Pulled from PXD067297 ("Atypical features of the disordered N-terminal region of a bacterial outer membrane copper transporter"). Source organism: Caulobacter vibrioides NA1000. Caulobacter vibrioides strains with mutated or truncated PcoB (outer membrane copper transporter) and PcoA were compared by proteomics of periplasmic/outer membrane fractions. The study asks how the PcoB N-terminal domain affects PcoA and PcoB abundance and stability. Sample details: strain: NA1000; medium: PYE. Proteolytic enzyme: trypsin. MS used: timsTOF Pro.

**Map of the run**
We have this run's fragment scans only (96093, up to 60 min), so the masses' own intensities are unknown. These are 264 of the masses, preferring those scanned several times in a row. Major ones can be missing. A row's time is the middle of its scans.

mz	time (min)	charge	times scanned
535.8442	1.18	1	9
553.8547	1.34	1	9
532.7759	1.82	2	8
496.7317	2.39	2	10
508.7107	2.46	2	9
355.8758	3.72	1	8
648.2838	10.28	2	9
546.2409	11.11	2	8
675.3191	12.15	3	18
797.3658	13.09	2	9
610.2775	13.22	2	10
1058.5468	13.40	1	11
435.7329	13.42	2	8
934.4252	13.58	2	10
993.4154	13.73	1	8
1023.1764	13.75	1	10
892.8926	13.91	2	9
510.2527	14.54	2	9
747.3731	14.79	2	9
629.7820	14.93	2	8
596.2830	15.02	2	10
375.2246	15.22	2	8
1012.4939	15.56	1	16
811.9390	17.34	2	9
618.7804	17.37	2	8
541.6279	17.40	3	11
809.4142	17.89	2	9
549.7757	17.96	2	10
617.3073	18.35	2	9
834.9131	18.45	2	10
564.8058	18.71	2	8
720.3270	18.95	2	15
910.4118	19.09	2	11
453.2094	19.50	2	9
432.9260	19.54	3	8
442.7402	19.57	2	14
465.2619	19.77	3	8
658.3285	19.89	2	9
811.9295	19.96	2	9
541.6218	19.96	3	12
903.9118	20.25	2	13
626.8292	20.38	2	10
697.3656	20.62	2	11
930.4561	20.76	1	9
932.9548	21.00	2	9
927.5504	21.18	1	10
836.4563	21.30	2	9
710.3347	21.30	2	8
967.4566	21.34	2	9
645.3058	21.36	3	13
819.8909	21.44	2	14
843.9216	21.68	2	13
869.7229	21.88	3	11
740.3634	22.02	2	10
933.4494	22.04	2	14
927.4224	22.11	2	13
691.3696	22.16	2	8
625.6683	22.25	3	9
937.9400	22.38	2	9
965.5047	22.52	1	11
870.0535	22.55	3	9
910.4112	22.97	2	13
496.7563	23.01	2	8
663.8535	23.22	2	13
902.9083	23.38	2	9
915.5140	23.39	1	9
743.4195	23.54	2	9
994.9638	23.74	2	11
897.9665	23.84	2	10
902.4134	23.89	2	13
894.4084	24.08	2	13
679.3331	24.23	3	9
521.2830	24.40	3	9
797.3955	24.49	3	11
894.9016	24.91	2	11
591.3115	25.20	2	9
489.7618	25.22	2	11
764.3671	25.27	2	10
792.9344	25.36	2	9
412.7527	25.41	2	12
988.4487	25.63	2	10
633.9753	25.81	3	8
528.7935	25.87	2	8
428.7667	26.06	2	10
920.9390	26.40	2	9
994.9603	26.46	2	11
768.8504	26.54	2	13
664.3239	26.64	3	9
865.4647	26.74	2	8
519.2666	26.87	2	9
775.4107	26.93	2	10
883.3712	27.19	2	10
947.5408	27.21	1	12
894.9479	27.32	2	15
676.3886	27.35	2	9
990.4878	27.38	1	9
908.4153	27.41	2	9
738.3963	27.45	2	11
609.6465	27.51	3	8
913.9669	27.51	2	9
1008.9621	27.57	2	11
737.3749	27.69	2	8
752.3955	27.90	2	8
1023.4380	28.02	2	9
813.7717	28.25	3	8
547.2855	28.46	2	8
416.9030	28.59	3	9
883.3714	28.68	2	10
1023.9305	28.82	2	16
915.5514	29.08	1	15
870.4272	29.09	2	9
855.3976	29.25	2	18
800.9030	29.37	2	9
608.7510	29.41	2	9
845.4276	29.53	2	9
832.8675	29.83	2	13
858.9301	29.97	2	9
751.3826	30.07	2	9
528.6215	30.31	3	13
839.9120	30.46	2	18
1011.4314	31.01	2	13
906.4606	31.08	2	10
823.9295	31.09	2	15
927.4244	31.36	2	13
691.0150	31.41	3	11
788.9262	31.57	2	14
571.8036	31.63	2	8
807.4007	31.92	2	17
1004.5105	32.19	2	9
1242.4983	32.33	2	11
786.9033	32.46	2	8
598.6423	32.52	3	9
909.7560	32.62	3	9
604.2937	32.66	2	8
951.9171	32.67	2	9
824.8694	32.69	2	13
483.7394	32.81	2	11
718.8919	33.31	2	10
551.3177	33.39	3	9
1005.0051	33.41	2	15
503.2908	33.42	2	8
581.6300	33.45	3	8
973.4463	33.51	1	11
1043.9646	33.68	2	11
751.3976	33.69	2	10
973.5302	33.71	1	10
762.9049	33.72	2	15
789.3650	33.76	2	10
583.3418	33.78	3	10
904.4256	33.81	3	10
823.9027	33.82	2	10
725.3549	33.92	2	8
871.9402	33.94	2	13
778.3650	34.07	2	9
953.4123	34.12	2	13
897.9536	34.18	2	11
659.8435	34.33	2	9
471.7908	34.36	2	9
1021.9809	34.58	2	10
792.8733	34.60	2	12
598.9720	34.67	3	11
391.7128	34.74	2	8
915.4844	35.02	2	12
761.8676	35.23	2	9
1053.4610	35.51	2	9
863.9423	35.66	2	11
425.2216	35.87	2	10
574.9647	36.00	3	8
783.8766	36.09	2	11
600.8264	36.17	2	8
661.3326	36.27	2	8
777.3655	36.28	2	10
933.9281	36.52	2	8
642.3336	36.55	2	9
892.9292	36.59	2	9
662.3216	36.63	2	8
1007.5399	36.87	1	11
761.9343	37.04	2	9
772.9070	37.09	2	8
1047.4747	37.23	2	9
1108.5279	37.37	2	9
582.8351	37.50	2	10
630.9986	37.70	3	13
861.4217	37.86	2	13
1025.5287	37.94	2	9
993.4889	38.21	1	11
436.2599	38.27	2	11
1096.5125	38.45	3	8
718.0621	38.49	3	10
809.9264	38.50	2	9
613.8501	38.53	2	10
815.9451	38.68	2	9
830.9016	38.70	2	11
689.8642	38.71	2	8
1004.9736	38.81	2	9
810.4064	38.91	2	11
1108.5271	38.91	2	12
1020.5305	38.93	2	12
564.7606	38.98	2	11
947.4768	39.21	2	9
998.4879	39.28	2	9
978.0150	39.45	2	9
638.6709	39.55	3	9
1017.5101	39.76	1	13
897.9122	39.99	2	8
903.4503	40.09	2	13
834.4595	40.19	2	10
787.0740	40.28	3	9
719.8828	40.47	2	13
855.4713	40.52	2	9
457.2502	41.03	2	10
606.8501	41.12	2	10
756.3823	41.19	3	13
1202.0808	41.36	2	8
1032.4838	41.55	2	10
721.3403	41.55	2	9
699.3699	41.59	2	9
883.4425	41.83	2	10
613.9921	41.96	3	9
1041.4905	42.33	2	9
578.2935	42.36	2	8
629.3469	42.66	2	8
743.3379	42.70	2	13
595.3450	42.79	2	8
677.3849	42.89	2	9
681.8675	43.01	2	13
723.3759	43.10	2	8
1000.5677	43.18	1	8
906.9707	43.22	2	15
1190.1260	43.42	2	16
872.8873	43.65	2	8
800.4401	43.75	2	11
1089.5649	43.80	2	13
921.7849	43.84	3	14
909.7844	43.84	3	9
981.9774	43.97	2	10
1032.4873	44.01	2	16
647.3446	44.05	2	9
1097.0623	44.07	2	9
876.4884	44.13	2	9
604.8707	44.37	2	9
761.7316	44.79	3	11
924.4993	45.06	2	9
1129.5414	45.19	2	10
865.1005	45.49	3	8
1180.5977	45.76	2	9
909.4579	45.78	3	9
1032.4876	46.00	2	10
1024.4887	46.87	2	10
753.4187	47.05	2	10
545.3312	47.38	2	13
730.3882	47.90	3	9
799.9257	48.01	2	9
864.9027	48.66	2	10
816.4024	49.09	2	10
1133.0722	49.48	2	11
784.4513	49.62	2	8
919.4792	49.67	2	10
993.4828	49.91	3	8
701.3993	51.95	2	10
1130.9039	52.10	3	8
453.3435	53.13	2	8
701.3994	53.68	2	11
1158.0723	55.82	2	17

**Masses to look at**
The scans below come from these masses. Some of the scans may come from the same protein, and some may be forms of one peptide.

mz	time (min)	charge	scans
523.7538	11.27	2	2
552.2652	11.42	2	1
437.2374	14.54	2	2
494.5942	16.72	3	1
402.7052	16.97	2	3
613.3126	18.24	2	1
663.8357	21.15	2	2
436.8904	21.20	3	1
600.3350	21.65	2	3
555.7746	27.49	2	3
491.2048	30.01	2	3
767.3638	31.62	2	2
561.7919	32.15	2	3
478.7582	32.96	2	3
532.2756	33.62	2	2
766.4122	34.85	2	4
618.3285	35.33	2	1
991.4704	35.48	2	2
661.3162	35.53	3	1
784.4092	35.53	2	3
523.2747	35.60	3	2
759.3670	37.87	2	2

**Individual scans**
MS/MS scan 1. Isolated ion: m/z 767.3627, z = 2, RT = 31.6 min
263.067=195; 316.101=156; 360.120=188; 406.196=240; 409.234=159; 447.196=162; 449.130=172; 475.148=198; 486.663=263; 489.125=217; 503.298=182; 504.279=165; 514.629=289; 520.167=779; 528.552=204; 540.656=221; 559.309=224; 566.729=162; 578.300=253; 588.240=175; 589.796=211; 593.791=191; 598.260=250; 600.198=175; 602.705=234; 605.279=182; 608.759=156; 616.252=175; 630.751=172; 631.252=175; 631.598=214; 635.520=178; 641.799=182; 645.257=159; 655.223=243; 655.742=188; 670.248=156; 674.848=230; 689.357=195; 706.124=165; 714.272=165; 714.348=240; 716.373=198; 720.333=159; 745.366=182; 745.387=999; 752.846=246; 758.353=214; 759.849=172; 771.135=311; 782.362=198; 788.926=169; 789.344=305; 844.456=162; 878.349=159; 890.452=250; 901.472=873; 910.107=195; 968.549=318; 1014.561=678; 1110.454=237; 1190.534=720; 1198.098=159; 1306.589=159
Sequence: DAM[Oxidation]DALGVGEGEVVR (90%)
Interpreted peaks:
316.101 b3-H2O
449.130 b4
520.167 b5
745.387 y7
758.353 p-H2O 2+
782.362 b9-CH4SO
789.344 b8
844.456 y8
901.472 y9
1014.561 y10

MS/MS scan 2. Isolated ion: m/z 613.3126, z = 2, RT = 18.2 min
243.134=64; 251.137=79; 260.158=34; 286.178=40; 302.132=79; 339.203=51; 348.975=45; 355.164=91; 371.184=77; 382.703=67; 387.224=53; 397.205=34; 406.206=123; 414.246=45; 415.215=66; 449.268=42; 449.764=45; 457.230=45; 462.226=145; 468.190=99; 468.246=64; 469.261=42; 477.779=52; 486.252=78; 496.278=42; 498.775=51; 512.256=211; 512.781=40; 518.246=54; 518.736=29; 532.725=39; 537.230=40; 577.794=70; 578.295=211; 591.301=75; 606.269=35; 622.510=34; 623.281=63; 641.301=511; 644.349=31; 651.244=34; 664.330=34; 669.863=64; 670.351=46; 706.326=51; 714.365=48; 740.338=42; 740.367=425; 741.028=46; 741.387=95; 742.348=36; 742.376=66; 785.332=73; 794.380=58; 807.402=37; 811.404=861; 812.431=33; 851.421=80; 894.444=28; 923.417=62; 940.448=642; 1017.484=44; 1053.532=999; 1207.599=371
Sequence: ATLEAVEHAER (99%)
Interpreted peaks:
243.134 int(LE)
286.178 b3
387.224 a4
397.205 b4-H2O
406.206 y7 2+
415.215 b4
468.246 b5-H2O
486.252 b5
512.256 y4
577.794 y10 2+
623.281 y5-H2O
641.301 y5
714.365 b7
740.367 y6
794.380 y7-NH3
811.404 y7
851.421 b8
923.417 y8-NH3
940.448 y8
1053.532 y9

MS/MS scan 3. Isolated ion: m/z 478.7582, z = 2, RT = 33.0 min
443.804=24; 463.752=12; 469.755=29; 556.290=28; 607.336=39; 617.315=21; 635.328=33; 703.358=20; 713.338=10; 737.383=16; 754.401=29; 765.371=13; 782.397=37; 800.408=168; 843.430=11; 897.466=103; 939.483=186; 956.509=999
Sequence: RPFFSFR (99%)
Interpreted peaks:
469.755 p-H2O 2+
556.290 y4
607.336 a5
617.315 b5-H2O
635.328 b5
703.358 y5
754.401 a6
765.371 b6-NH3
782.397 b6
800.408 y6
956.509 p

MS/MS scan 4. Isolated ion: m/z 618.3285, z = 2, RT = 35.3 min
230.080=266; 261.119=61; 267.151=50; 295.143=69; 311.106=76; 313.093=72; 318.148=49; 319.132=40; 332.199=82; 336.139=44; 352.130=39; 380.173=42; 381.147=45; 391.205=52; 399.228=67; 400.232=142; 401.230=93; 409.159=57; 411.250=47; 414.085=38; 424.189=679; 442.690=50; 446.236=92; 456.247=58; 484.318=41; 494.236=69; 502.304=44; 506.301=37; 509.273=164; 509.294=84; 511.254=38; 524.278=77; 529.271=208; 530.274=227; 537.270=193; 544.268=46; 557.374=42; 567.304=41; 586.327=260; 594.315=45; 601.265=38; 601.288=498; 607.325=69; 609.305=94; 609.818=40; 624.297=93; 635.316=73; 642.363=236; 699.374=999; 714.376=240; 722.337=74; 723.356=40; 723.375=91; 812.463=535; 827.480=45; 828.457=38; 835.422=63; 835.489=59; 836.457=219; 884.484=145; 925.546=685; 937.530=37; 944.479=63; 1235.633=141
Sequence: YM[Oxidation]LIGIEPQR (99%)
Interpreted peaks:
311.106 b2
400.232 y3
424.189 b3
511.254 y4-H2O
529.271 y4
537.270 b4
586.327 p-CH4SO 2+
609.818 p-NH3 2+
642.363 y5
699.374 y6
812.463 y7
925.546 y8

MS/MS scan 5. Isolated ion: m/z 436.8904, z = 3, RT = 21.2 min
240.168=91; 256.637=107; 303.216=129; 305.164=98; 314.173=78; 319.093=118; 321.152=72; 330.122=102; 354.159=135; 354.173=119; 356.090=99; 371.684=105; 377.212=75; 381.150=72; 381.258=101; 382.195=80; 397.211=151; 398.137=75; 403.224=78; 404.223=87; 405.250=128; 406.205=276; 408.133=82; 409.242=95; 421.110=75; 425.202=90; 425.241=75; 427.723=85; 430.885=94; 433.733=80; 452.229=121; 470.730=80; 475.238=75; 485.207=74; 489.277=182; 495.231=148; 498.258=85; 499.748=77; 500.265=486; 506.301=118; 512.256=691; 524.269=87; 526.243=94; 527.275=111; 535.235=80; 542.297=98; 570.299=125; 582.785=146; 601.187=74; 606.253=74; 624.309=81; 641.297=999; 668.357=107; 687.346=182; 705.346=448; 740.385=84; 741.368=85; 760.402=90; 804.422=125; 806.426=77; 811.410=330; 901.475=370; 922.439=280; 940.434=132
Sequence: T[Dehydrated]ATLEAVEHAER (20%) or TAT[Dehydrated]LEAVEHAER (20%)
Interpreted peaks for the first candidate:
256.637 y4 2+
314.173 int(LEA)
321.152 y5 2+
406.205 y7 2+
430.885 p-H2O 3+
470.730 y8 2+
495.231 y4-NH3
498.258 b5
512.256 y4
527.275 y9 2+
641.297 y5
668.357 b7
811.410 y7
922.439 y8-H2O
940.434 y8

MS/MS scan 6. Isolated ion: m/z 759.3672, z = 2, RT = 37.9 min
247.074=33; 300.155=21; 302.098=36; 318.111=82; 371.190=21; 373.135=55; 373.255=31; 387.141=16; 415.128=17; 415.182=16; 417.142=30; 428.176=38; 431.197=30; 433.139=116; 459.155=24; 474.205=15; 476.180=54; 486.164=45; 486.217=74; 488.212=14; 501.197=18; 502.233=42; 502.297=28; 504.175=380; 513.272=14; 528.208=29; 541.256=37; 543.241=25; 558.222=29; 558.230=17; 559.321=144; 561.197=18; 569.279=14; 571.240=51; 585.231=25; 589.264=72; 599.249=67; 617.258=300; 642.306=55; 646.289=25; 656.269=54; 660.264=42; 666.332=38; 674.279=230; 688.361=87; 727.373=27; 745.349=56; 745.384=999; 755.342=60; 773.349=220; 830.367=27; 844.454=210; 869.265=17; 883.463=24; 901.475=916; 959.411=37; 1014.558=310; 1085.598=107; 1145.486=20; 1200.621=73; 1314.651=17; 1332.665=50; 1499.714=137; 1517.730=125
Against scan 1, the neutral mass is about 15.99 Da lighter. The peaks in common include scan 1's y7, y8, y9 and y10. Shifted by that mass: that scan's b4 to 433.139, b5 to 504.175, b8 to 773.349.
Sequence: DAMDALGVGEGEVVR (99%)
Interpreted peaks:
247.074 int(MD)
300.155 int(DAL)
318.111 b3
373.135 int(GEGE)
373.255 y3
415.128 b4-H2O
415.182 int(EGEV)
431.197 int(MDAL)
433.139 b4
476.180 a5
486.164 b5-H2O
502.297 y4
504.175 b5
559.321 y5
589.264 a6
599.249 b6-H2O
617.258 b6
646.289 a7
656.269 b7-H2O
666.332 y13 2+
674.279 b7
688.361 y6
727.373 y7-H2O
745.349 a8
745.384 y7
755.342 b8-H2O
773.349 b8
830.367 b9
844.454 y8
883.463 y9-H2O
901.475 y9
959.411 b10
1014.558 y10
1085.598 y11
1145.486 b12
1200.621 y12
1517.730 p

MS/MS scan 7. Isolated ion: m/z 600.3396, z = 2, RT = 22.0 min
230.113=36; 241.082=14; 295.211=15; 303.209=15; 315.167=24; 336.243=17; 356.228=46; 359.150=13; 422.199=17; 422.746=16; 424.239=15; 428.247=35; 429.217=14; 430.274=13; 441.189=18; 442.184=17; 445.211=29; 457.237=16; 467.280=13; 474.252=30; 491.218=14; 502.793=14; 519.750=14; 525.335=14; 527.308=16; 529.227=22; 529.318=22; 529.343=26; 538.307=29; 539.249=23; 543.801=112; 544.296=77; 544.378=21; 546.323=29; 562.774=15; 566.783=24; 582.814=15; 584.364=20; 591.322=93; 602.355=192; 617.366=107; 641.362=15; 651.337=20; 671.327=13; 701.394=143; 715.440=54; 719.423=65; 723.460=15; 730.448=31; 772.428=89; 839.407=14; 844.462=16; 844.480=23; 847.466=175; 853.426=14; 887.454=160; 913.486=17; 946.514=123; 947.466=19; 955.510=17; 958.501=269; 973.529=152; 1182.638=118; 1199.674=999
Sequence: LKADAGDVAAIR (99%)
Interpreted peaks:
295.211 b3-H2O
315.167 int(KAD)
428.247 b4
430.274 y4
529.343 y5
538.307 b6-H2O
543.801 y11 2+
671.327 b7
701.394 y7
772.428 y8
887.454 y9
958.501 y10
1199.674 p

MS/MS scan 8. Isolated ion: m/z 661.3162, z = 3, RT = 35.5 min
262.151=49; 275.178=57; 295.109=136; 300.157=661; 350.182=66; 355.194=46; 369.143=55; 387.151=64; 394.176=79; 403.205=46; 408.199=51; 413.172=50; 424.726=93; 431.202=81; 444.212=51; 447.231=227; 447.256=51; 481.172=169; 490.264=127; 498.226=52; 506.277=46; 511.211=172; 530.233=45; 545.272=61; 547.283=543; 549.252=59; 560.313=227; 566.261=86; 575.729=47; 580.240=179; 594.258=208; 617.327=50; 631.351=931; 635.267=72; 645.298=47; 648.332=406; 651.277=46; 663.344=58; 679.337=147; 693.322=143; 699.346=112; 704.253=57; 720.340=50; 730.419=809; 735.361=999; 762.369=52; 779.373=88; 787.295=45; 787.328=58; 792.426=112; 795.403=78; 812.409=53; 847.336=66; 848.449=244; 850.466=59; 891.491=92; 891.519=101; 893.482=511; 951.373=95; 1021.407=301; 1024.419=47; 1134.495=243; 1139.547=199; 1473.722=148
Sequence: VGEDAYGEEALISTGEVSR (90%)
Interpreted peaks:
262.151 y2
387.151 int(GEEA)
424.726 y8 2+
490.264 y4
547.283 y5
635.267 b6
648.332 y6
735.361 y7
848.449 y8
1021.407 b10
1134.495 b11

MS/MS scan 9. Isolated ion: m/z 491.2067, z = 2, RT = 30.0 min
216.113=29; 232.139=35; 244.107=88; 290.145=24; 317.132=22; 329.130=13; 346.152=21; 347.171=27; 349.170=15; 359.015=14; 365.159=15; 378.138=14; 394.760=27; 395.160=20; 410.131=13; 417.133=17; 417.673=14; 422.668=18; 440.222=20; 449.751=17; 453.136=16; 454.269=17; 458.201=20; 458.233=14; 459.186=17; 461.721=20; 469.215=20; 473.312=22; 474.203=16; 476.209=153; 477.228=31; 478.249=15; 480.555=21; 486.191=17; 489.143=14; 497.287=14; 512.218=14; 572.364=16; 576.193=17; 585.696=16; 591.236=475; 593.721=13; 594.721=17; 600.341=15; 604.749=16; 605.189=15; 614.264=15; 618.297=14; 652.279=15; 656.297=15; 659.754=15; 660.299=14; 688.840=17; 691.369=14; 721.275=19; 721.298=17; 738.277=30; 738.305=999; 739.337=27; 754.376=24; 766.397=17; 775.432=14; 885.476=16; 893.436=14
Sequence: GWFDEDGR (99%)
Interpreted peaks:
216.113 a2
232.139 y2
244.107 b2
347.171 y3
458.201 y4-H2O
459.186 y4-NH3
476.209 y4
591.236 y5
721.275 y6-NH3
738.305 y6

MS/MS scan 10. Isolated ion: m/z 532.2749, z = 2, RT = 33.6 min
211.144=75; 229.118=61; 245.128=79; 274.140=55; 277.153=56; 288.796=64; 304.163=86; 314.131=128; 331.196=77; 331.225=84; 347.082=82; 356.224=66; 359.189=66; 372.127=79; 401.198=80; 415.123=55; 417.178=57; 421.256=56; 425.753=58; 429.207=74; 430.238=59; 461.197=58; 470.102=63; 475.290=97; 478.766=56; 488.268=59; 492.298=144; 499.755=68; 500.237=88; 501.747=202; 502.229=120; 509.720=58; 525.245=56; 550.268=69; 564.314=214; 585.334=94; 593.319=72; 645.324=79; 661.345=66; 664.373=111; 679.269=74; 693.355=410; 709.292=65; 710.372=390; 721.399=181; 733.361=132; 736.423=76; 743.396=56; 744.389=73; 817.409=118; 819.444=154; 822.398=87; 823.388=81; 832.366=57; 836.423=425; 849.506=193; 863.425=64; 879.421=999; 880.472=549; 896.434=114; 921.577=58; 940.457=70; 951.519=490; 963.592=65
Sequence: ALGEEFLER (50%) or ALGEEFIER (50%)
Interpreted peaks for the first candidate:
304.163 y2
500.237 b5
564.314 y4
693.355 y5
822.398 y6
879.421 y7
Another precursor seems to contribute: DLDGTAAVFR (2+), giving b2 229.118, y3 421.256, y6 664.373, y7 721.399, y8 836.423

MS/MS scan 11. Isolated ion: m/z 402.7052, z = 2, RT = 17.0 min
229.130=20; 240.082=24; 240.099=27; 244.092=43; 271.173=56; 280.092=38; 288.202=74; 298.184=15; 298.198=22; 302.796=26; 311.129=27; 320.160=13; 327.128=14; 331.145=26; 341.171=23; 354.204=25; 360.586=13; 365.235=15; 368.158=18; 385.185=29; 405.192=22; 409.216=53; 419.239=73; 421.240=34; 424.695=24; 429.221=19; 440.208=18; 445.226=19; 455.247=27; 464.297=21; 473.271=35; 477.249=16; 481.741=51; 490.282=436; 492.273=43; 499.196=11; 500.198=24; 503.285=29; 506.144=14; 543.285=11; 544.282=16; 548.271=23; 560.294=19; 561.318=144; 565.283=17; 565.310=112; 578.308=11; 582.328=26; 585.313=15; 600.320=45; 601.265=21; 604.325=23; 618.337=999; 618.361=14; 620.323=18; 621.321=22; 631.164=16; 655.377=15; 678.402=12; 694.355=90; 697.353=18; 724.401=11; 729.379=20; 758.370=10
Sequence: GEGAAMLR (99%)
Interpreted peaks:
244.092 b3
271.173 y2-NH3
288.202 y2
331.145 int(GAAM)
368.158 b5-H2O
419.239 y3
490.282 y4
499.196 b6-H2O
544.282 y5-NH3
561.318 y5
618.337 y6
729.379 y7-H2O

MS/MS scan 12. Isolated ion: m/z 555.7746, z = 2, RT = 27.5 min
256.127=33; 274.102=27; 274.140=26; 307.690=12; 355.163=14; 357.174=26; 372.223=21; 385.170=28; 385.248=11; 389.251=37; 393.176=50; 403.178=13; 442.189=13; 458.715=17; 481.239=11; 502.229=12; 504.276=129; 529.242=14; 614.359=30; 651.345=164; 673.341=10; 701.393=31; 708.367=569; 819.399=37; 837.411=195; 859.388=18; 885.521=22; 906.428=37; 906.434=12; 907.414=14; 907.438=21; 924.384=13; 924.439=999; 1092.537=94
Sequence: SVSEGFDTLR (99%)
Interpreted peaks:
256.127 b3-H2O
274.102 int(SEG)
274.140 b3
372.223 y3-NH3
385.170 b4-H2O
389.251 y3
403.178 b4
442.189 b5-H2O
504.276 y4
651.345 y5
708.367 y6
819.399 y7-H2O
837.411 y7
906.434 y8-H2O
907.414 y8-NH3
924.439 y8

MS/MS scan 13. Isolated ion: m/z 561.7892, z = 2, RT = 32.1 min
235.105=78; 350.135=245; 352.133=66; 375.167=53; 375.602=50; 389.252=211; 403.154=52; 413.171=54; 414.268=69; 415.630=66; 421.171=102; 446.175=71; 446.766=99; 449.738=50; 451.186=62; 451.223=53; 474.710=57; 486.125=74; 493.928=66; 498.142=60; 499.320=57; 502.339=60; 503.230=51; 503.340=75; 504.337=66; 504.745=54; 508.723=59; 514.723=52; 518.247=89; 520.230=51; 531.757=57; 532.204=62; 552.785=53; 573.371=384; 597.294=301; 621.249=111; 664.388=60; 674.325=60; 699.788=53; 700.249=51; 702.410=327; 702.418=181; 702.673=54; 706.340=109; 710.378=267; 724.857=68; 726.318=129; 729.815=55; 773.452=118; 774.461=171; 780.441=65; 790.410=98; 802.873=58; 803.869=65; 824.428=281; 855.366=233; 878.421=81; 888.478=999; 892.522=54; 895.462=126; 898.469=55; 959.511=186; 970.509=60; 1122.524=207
Sequence: YADAEALLTR (90%)
Interpreted peaks:
235.105 b2
350.135 b3
389.252 y3
403.154 b4-H2O
421.171 b4
502.339 y4
532.204 b5-H2O
552.785 p-H2O 2+
573.371 y5
621.249 b6
702.418 y6
773.452 y7
888.478 y8
959.511 y9

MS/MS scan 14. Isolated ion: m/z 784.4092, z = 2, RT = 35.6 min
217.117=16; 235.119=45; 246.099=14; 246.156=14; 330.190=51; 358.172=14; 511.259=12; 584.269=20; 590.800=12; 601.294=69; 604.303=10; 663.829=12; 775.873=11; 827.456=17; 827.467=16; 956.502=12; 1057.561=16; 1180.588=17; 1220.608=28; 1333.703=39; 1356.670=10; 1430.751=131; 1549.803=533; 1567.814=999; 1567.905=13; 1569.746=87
Sequence: HPIYTELLPEEAR (99%)
Interpreted peaks:
235.119 b2
246.156 y2
330.190 b3-H2O
358.172 y3-NH3
511.259 b4
584.269 y5-NH3
601.294 y5
827.467 y7
956.502 y8
1057.561 y9
1220.608 y10
1333.703 y11
1430.751 y12
1567.814 p

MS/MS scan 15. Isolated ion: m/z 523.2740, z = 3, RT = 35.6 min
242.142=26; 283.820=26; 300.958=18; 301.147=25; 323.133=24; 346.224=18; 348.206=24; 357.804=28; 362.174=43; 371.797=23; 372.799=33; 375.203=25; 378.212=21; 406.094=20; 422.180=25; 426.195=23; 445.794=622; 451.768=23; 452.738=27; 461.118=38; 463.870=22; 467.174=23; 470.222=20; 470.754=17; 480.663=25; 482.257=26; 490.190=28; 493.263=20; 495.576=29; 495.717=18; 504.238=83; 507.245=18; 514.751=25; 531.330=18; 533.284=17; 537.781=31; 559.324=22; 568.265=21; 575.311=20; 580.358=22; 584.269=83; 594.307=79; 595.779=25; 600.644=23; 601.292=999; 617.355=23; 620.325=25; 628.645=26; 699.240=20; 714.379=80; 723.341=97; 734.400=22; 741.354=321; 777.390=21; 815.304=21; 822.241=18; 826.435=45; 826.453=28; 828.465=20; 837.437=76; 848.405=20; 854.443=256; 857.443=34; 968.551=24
Sequence: HPIYTELLPEEAR (99%)
Interpreted peaks:
301.147 y5 2+
348.206 b3
362.174 b6-H2O 2+
375.203 y3
493.263 b4-H2O
504.238 y4
507.245 int(IYTE)
584.269 y5-NH3
594.307 b5-H2O
601.292 y5
714.379 y6
723.341 b6-H2O
741.354 b6
854.443 b7

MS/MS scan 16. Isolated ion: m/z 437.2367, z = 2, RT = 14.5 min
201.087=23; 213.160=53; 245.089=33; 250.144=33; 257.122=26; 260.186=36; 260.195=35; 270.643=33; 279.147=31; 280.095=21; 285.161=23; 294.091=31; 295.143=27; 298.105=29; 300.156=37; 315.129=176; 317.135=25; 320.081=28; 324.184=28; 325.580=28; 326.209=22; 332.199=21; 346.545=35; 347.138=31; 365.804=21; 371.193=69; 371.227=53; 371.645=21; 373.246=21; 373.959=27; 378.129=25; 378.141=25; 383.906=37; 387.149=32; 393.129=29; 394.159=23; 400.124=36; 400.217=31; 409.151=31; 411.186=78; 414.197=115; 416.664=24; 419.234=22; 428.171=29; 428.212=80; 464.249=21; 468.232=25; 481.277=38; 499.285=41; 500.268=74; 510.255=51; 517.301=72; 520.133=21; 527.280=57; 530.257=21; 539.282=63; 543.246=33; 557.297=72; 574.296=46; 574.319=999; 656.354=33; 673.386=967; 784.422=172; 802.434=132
Sequence: AEVGQELK (99%)
Interpreted peaks:
201.087 b2
250.144 y4-H2O 2+
260.195 y2
279.147 y5-NH3 2+
300.156 b3
315.129 int(GQE)
371.193 int(QEL)
371.227 y3-H2O
414.197 int(EVGQ)
428.212 int(GQEL)
499.285 y4-H2O
500.268 y4-NH3
517.301 y4
557.297 y5-NH3
574.319 y5
656.354 y6-NH3
673.386 y6
784.422 y7-H2O
802.434 y7

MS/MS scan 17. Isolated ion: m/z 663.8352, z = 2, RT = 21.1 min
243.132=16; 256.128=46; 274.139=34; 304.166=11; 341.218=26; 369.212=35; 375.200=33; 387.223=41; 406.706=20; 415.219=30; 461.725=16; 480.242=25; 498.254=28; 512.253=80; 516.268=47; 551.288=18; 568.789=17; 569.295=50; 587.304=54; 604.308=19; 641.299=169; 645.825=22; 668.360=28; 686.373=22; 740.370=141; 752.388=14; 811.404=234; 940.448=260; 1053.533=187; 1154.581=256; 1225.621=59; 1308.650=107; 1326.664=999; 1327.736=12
Against scan 2, this peptide measures about 101.05 Da heavier. Shared peaks include scan 2's y4, y5, y6, y7, y8 and y9. Moved by the same mass: that scan's b3 to 387.223 (b4 here), b4 to 516.268 (b5 here), b5 to 587.304 (b6 here).
Sequence: TATLEAVEHAER (99%)
Interpreted peaks:
243.132 int(LE)
256.128 b3-H2O
274.139 b3
304.166 y2
369.212 b4-H2O
375.200 y3
387.223 b4
415.219 int(ATLE)
461.725 y8-H2O 2+
498.254 b5-H2O
512.253 y4
516.268 b5
568.789 y10-H2O 2+
569.295 b6-H2O
587.304 b6
604.308 y11-H2O 2+
641.299 y5
668.360 b7-H2O
686.373 b7
740.370 y6
811.404 y7
940.448 y8
1053.533 y9
1154.581 y10
1225.621 y11
1326.664 p

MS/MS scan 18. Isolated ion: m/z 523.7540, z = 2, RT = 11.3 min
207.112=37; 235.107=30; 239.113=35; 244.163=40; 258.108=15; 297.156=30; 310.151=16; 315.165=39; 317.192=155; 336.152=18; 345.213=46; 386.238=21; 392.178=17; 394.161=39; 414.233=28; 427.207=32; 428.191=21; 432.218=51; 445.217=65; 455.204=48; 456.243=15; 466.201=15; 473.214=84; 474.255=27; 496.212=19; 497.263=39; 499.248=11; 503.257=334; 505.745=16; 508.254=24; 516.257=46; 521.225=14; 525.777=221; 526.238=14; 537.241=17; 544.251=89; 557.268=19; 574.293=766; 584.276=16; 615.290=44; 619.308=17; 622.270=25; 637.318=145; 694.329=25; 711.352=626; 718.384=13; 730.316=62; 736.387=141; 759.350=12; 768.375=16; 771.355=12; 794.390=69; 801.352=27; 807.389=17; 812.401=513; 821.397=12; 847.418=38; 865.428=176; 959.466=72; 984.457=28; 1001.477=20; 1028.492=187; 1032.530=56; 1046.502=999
Sequence: SFTHAADAAR (99%)
Interpreted peaks:
207.112 a2
235.107 b2
239.113 int(TH)
258.108 int(AAD)
310.151 int(THA)
317.192 y3
336.152 b3
392.178 b8-H2O 2+
432.218 y4
445.217 a4
455.204 b4-H2O
473.214 b4
503.257 y5
516.257 a5
526.238 b5-H2O
544.251 b5
557.268 y6-NH3
574.293 y6
615.290 b6
694.329 y7-NH3
711.352 y7
730.316 b7
794.390 y8-H2O
801.352 b8
812.401 y8
959.466 y9
1046.502 p

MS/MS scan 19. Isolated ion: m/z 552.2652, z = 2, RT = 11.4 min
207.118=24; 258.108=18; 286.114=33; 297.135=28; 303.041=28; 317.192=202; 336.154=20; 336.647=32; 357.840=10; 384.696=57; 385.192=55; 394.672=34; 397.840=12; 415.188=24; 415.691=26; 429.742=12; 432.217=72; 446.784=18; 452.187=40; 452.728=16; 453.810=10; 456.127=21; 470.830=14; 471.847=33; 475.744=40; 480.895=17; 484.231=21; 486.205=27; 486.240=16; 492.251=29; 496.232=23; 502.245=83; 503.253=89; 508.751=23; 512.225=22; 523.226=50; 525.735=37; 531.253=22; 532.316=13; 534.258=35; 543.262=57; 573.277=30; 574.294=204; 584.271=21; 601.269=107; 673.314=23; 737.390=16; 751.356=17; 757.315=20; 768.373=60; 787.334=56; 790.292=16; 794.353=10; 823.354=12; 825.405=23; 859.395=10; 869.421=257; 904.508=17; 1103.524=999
Relative to scan 18, this peptide measures about 57.02 Da heavier. Shared peaks include scan 18's b3, y3, y4, y5 and y6. Moved by the same mass: scan 18's b5 to 601.269, b7 to 787.334, y7 to 768.373, y8 to 869.421.
Sequence: SFTH[Carbamidomethyl]AADAAR (90%)
Interpreted peaks:
258.108 int(AAD)
317.192 y3
336.154 b3
384.696 y7 2+
415.188 y4-NH3
432.217 y4
452.187 int(H[Carbamidomethyl]AAD)
503.253 y5
508.751 y9 2+
512.225 b4-H2O
543.262 p-H2O 2+
573.277 a5
574.294 y6
601.269 b5
751.356 y7-NH3
768.373 y7
787.334 b7
869.421 y8
1103.524 p

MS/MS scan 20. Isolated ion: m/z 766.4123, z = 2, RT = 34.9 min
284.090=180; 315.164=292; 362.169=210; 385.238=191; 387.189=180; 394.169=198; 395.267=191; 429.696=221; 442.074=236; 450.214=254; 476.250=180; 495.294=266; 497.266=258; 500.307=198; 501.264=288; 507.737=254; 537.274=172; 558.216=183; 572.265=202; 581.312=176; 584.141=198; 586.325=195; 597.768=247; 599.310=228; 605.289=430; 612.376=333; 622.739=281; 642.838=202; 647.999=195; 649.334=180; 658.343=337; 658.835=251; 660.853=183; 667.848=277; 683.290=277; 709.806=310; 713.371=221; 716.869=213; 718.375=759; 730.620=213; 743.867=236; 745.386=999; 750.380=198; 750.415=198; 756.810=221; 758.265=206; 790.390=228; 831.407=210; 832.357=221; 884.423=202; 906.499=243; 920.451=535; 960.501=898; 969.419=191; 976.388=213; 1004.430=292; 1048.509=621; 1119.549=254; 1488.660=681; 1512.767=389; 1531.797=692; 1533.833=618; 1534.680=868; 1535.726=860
Sequence: VVTLAQSSPTLEMR (90%)
Interpreted peaks:
395.267 b4-H2O
612.376 b6
649.334 y5
658.343 y12-H2O 2+
658.835 y12-NH3 2+
920.451 y8
1048.509 y9
1119.549 y10

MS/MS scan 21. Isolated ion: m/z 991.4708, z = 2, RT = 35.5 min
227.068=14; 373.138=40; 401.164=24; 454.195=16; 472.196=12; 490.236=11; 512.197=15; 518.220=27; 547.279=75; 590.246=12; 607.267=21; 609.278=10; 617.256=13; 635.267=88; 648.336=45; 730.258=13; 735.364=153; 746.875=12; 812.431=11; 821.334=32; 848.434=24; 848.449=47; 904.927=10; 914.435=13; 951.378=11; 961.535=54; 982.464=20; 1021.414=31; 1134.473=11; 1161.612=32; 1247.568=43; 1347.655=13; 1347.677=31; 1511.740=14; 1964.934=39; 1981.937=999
Same neutral mass as scan 8, at another charge and at about the same time. Recurring here: that scan's b6, b10, y5, y6, y7 and y8.
Sequence: VGEDAYGEEALISTGEVSR (99%)
Interpreted peaks:
373.138 int(GEDA)
401.164 b4
454.195 b5-H2O
472.196 b5
547.279 y5
617.256 b6-H2O
635.267 b6
648.336 y6
735.364 y7
746.875 y14-H2O 2+
821.334 b8
848.449 y8
904.927 y17-NH3 2+
961.535 y9
982.464 p-H2O 2+
1021.414 b10
1161.612 y11
1247.568 b12
1347.677 y13
1981.937 p

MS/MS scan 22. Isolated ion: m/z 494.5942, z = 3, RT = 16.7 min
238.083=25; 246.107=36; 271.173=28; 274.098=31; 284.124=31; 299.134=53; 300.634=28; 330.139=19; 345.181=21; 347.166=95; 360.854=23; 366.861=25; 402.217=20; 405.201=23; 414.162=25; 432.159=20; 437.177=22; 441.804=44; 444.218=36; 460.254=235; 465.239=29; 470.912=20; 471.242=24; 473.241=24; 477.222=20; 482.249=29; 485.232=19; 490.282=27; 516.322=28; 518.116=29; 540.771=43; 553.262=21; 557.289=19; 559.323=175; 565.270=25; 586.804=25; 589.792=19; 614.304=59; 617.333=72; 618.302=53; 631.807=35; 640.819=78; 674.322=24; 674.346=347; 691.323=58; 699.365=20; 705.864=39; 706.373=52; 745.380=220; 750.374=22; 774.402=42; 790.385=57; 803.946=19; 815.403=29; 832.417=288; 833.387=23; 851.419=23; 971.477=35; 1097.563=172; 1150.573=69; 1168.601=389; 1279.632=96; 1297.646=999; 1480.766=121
Sequence: ALEAHRGEGAAMLR (90%)
Interpreted peaks:
402.217 y3-NH3
470.912 y13 3+
471.242 y13 3+ 13C
490.282 y4
540.771 y10-NH3 2+
640.819 y12-NH3 2+
705.864 y13 2+
1097.563 y10
1168.601 y11
1279.632 y12-H2O
1297.646 y12

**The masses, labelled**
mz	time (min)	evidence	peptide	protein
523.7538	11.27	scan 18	SFTHAADAAR	DUF883 domain-containing protein (A0A0H3CC69)
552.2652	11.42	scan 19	SFTH[Carbamidomethyl]AADAAR	DUF883 domain-containing protein (A0A0H3CC69)
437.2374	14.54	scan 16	AEVGQELK	ccoP
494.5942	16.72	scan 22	ALEAHRGEGAAMLR	ccoP
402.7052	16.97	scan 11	GEGAAMLR	ccoP
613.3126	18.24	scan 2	ATLEAVEHAER	DUF883 domain-containing protein (A0A0H3CC69)
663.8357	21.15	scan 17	TATLEAVEHAER	DUF883 domain-containing protein (A0A0H3CC69)
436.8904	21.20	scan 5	T[Dehydrated]ATLEAVEHAER (only a guess)	DUF883 domain-containing protein (A0A0H3CC69), if the peptide is right
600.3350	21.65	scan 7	LKADAGDVAAIR	Tetratricopeptide repeat family protein (A0A0H3CBU7)
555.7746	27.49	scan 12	SVSEGFDTLR	DUF883 domain-containing protein (A0A0H3CC69)
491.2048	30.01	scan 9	GWFDEDGR	Arginine N-succinyltransferase, beta chain (A0A0H3CA03)
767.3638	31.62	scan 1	DAM[Oxidation]DALGVGEGEVVR	Arginine N-succinyltransferase, beta chain (A0A0H3CA03)
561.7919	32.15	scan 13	YADAEALLTR	Tetratricopeptide repeat family protein (A0A0H3CBU7)
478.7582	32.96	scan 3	RPFFSFR	Arginine N-succinyltransferase, beta chain (A0A0H3CA03)
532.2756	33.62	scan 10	ALGEEFLER (I or L uncertain)	Tetratricopeptide repeat family protein (A0A0H3CBU7)
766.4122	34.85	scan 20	VVTLAQSSPTLEMR	Arginine N-succinyltransferase, beta chain (A0A0H3CA03)
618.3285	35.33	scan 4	YM[Oxidation]LIGIEPQR	Arginine N-succinyltransferase, beta chain (A0A0H3CA03)
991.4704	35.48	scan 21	VGEDAYGEEALISTGEVSR	Arginine N-succinyltransferase, beta chain (A0A0H3CA03)
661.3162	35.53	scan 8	VGEDAYGEEALISTGEVSR	Arginine N-succinyltransferase, beta chain (A0A0H3CA03)
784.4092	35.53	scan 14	HPIYTELLPEEAR	Arginine N-succinyltransferase, beta chain (A0A0H3CA03)
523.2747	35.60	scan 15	HPIYTELLPEEAR	Arginine N-succinyltransferase, beta chain (A0A0H3CA03)
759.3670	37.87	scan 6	DAMDALGVGEGEVVR	Arginine N-succinyltransferase, beta chain (A0A0H3CA03)

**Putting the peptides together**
- Scans 1, 3, 4, 6, 8, 9, 14, 15, 20 and 21: 7 peptides of Arginine N-succinyltransferase, beta chain (CCNA_01678, A0A0H3CA03). These scans cover residues 84-104, 145-154, 165-172, 210-222, 279-297 and 317-331 of its 334 residues.
- Scans 2, 12, 17, 18 and 19: 4 peptides of DUF883 domain-containing protein (CCNA_03674, A0A0H3CC69). These scans cover residues 16-37 and 50-59 of its 114 residues. Scan 5 may belong here too.
- Scans 7, 10 and 13: 3 peptides of Tetratricopeptide repeat family protein (CCNA_03228, A0A0H3CBU7). These scans cover residues 172-183, 195-204 and 488-496 of its 673 residues.
- Scans 11, 16 and 22: 3 peptides of Cbb3-type cytochrome c oxidase subunit (ccoP, A0A0H3C806). These scans cover residues 71-92 of its 288 residues.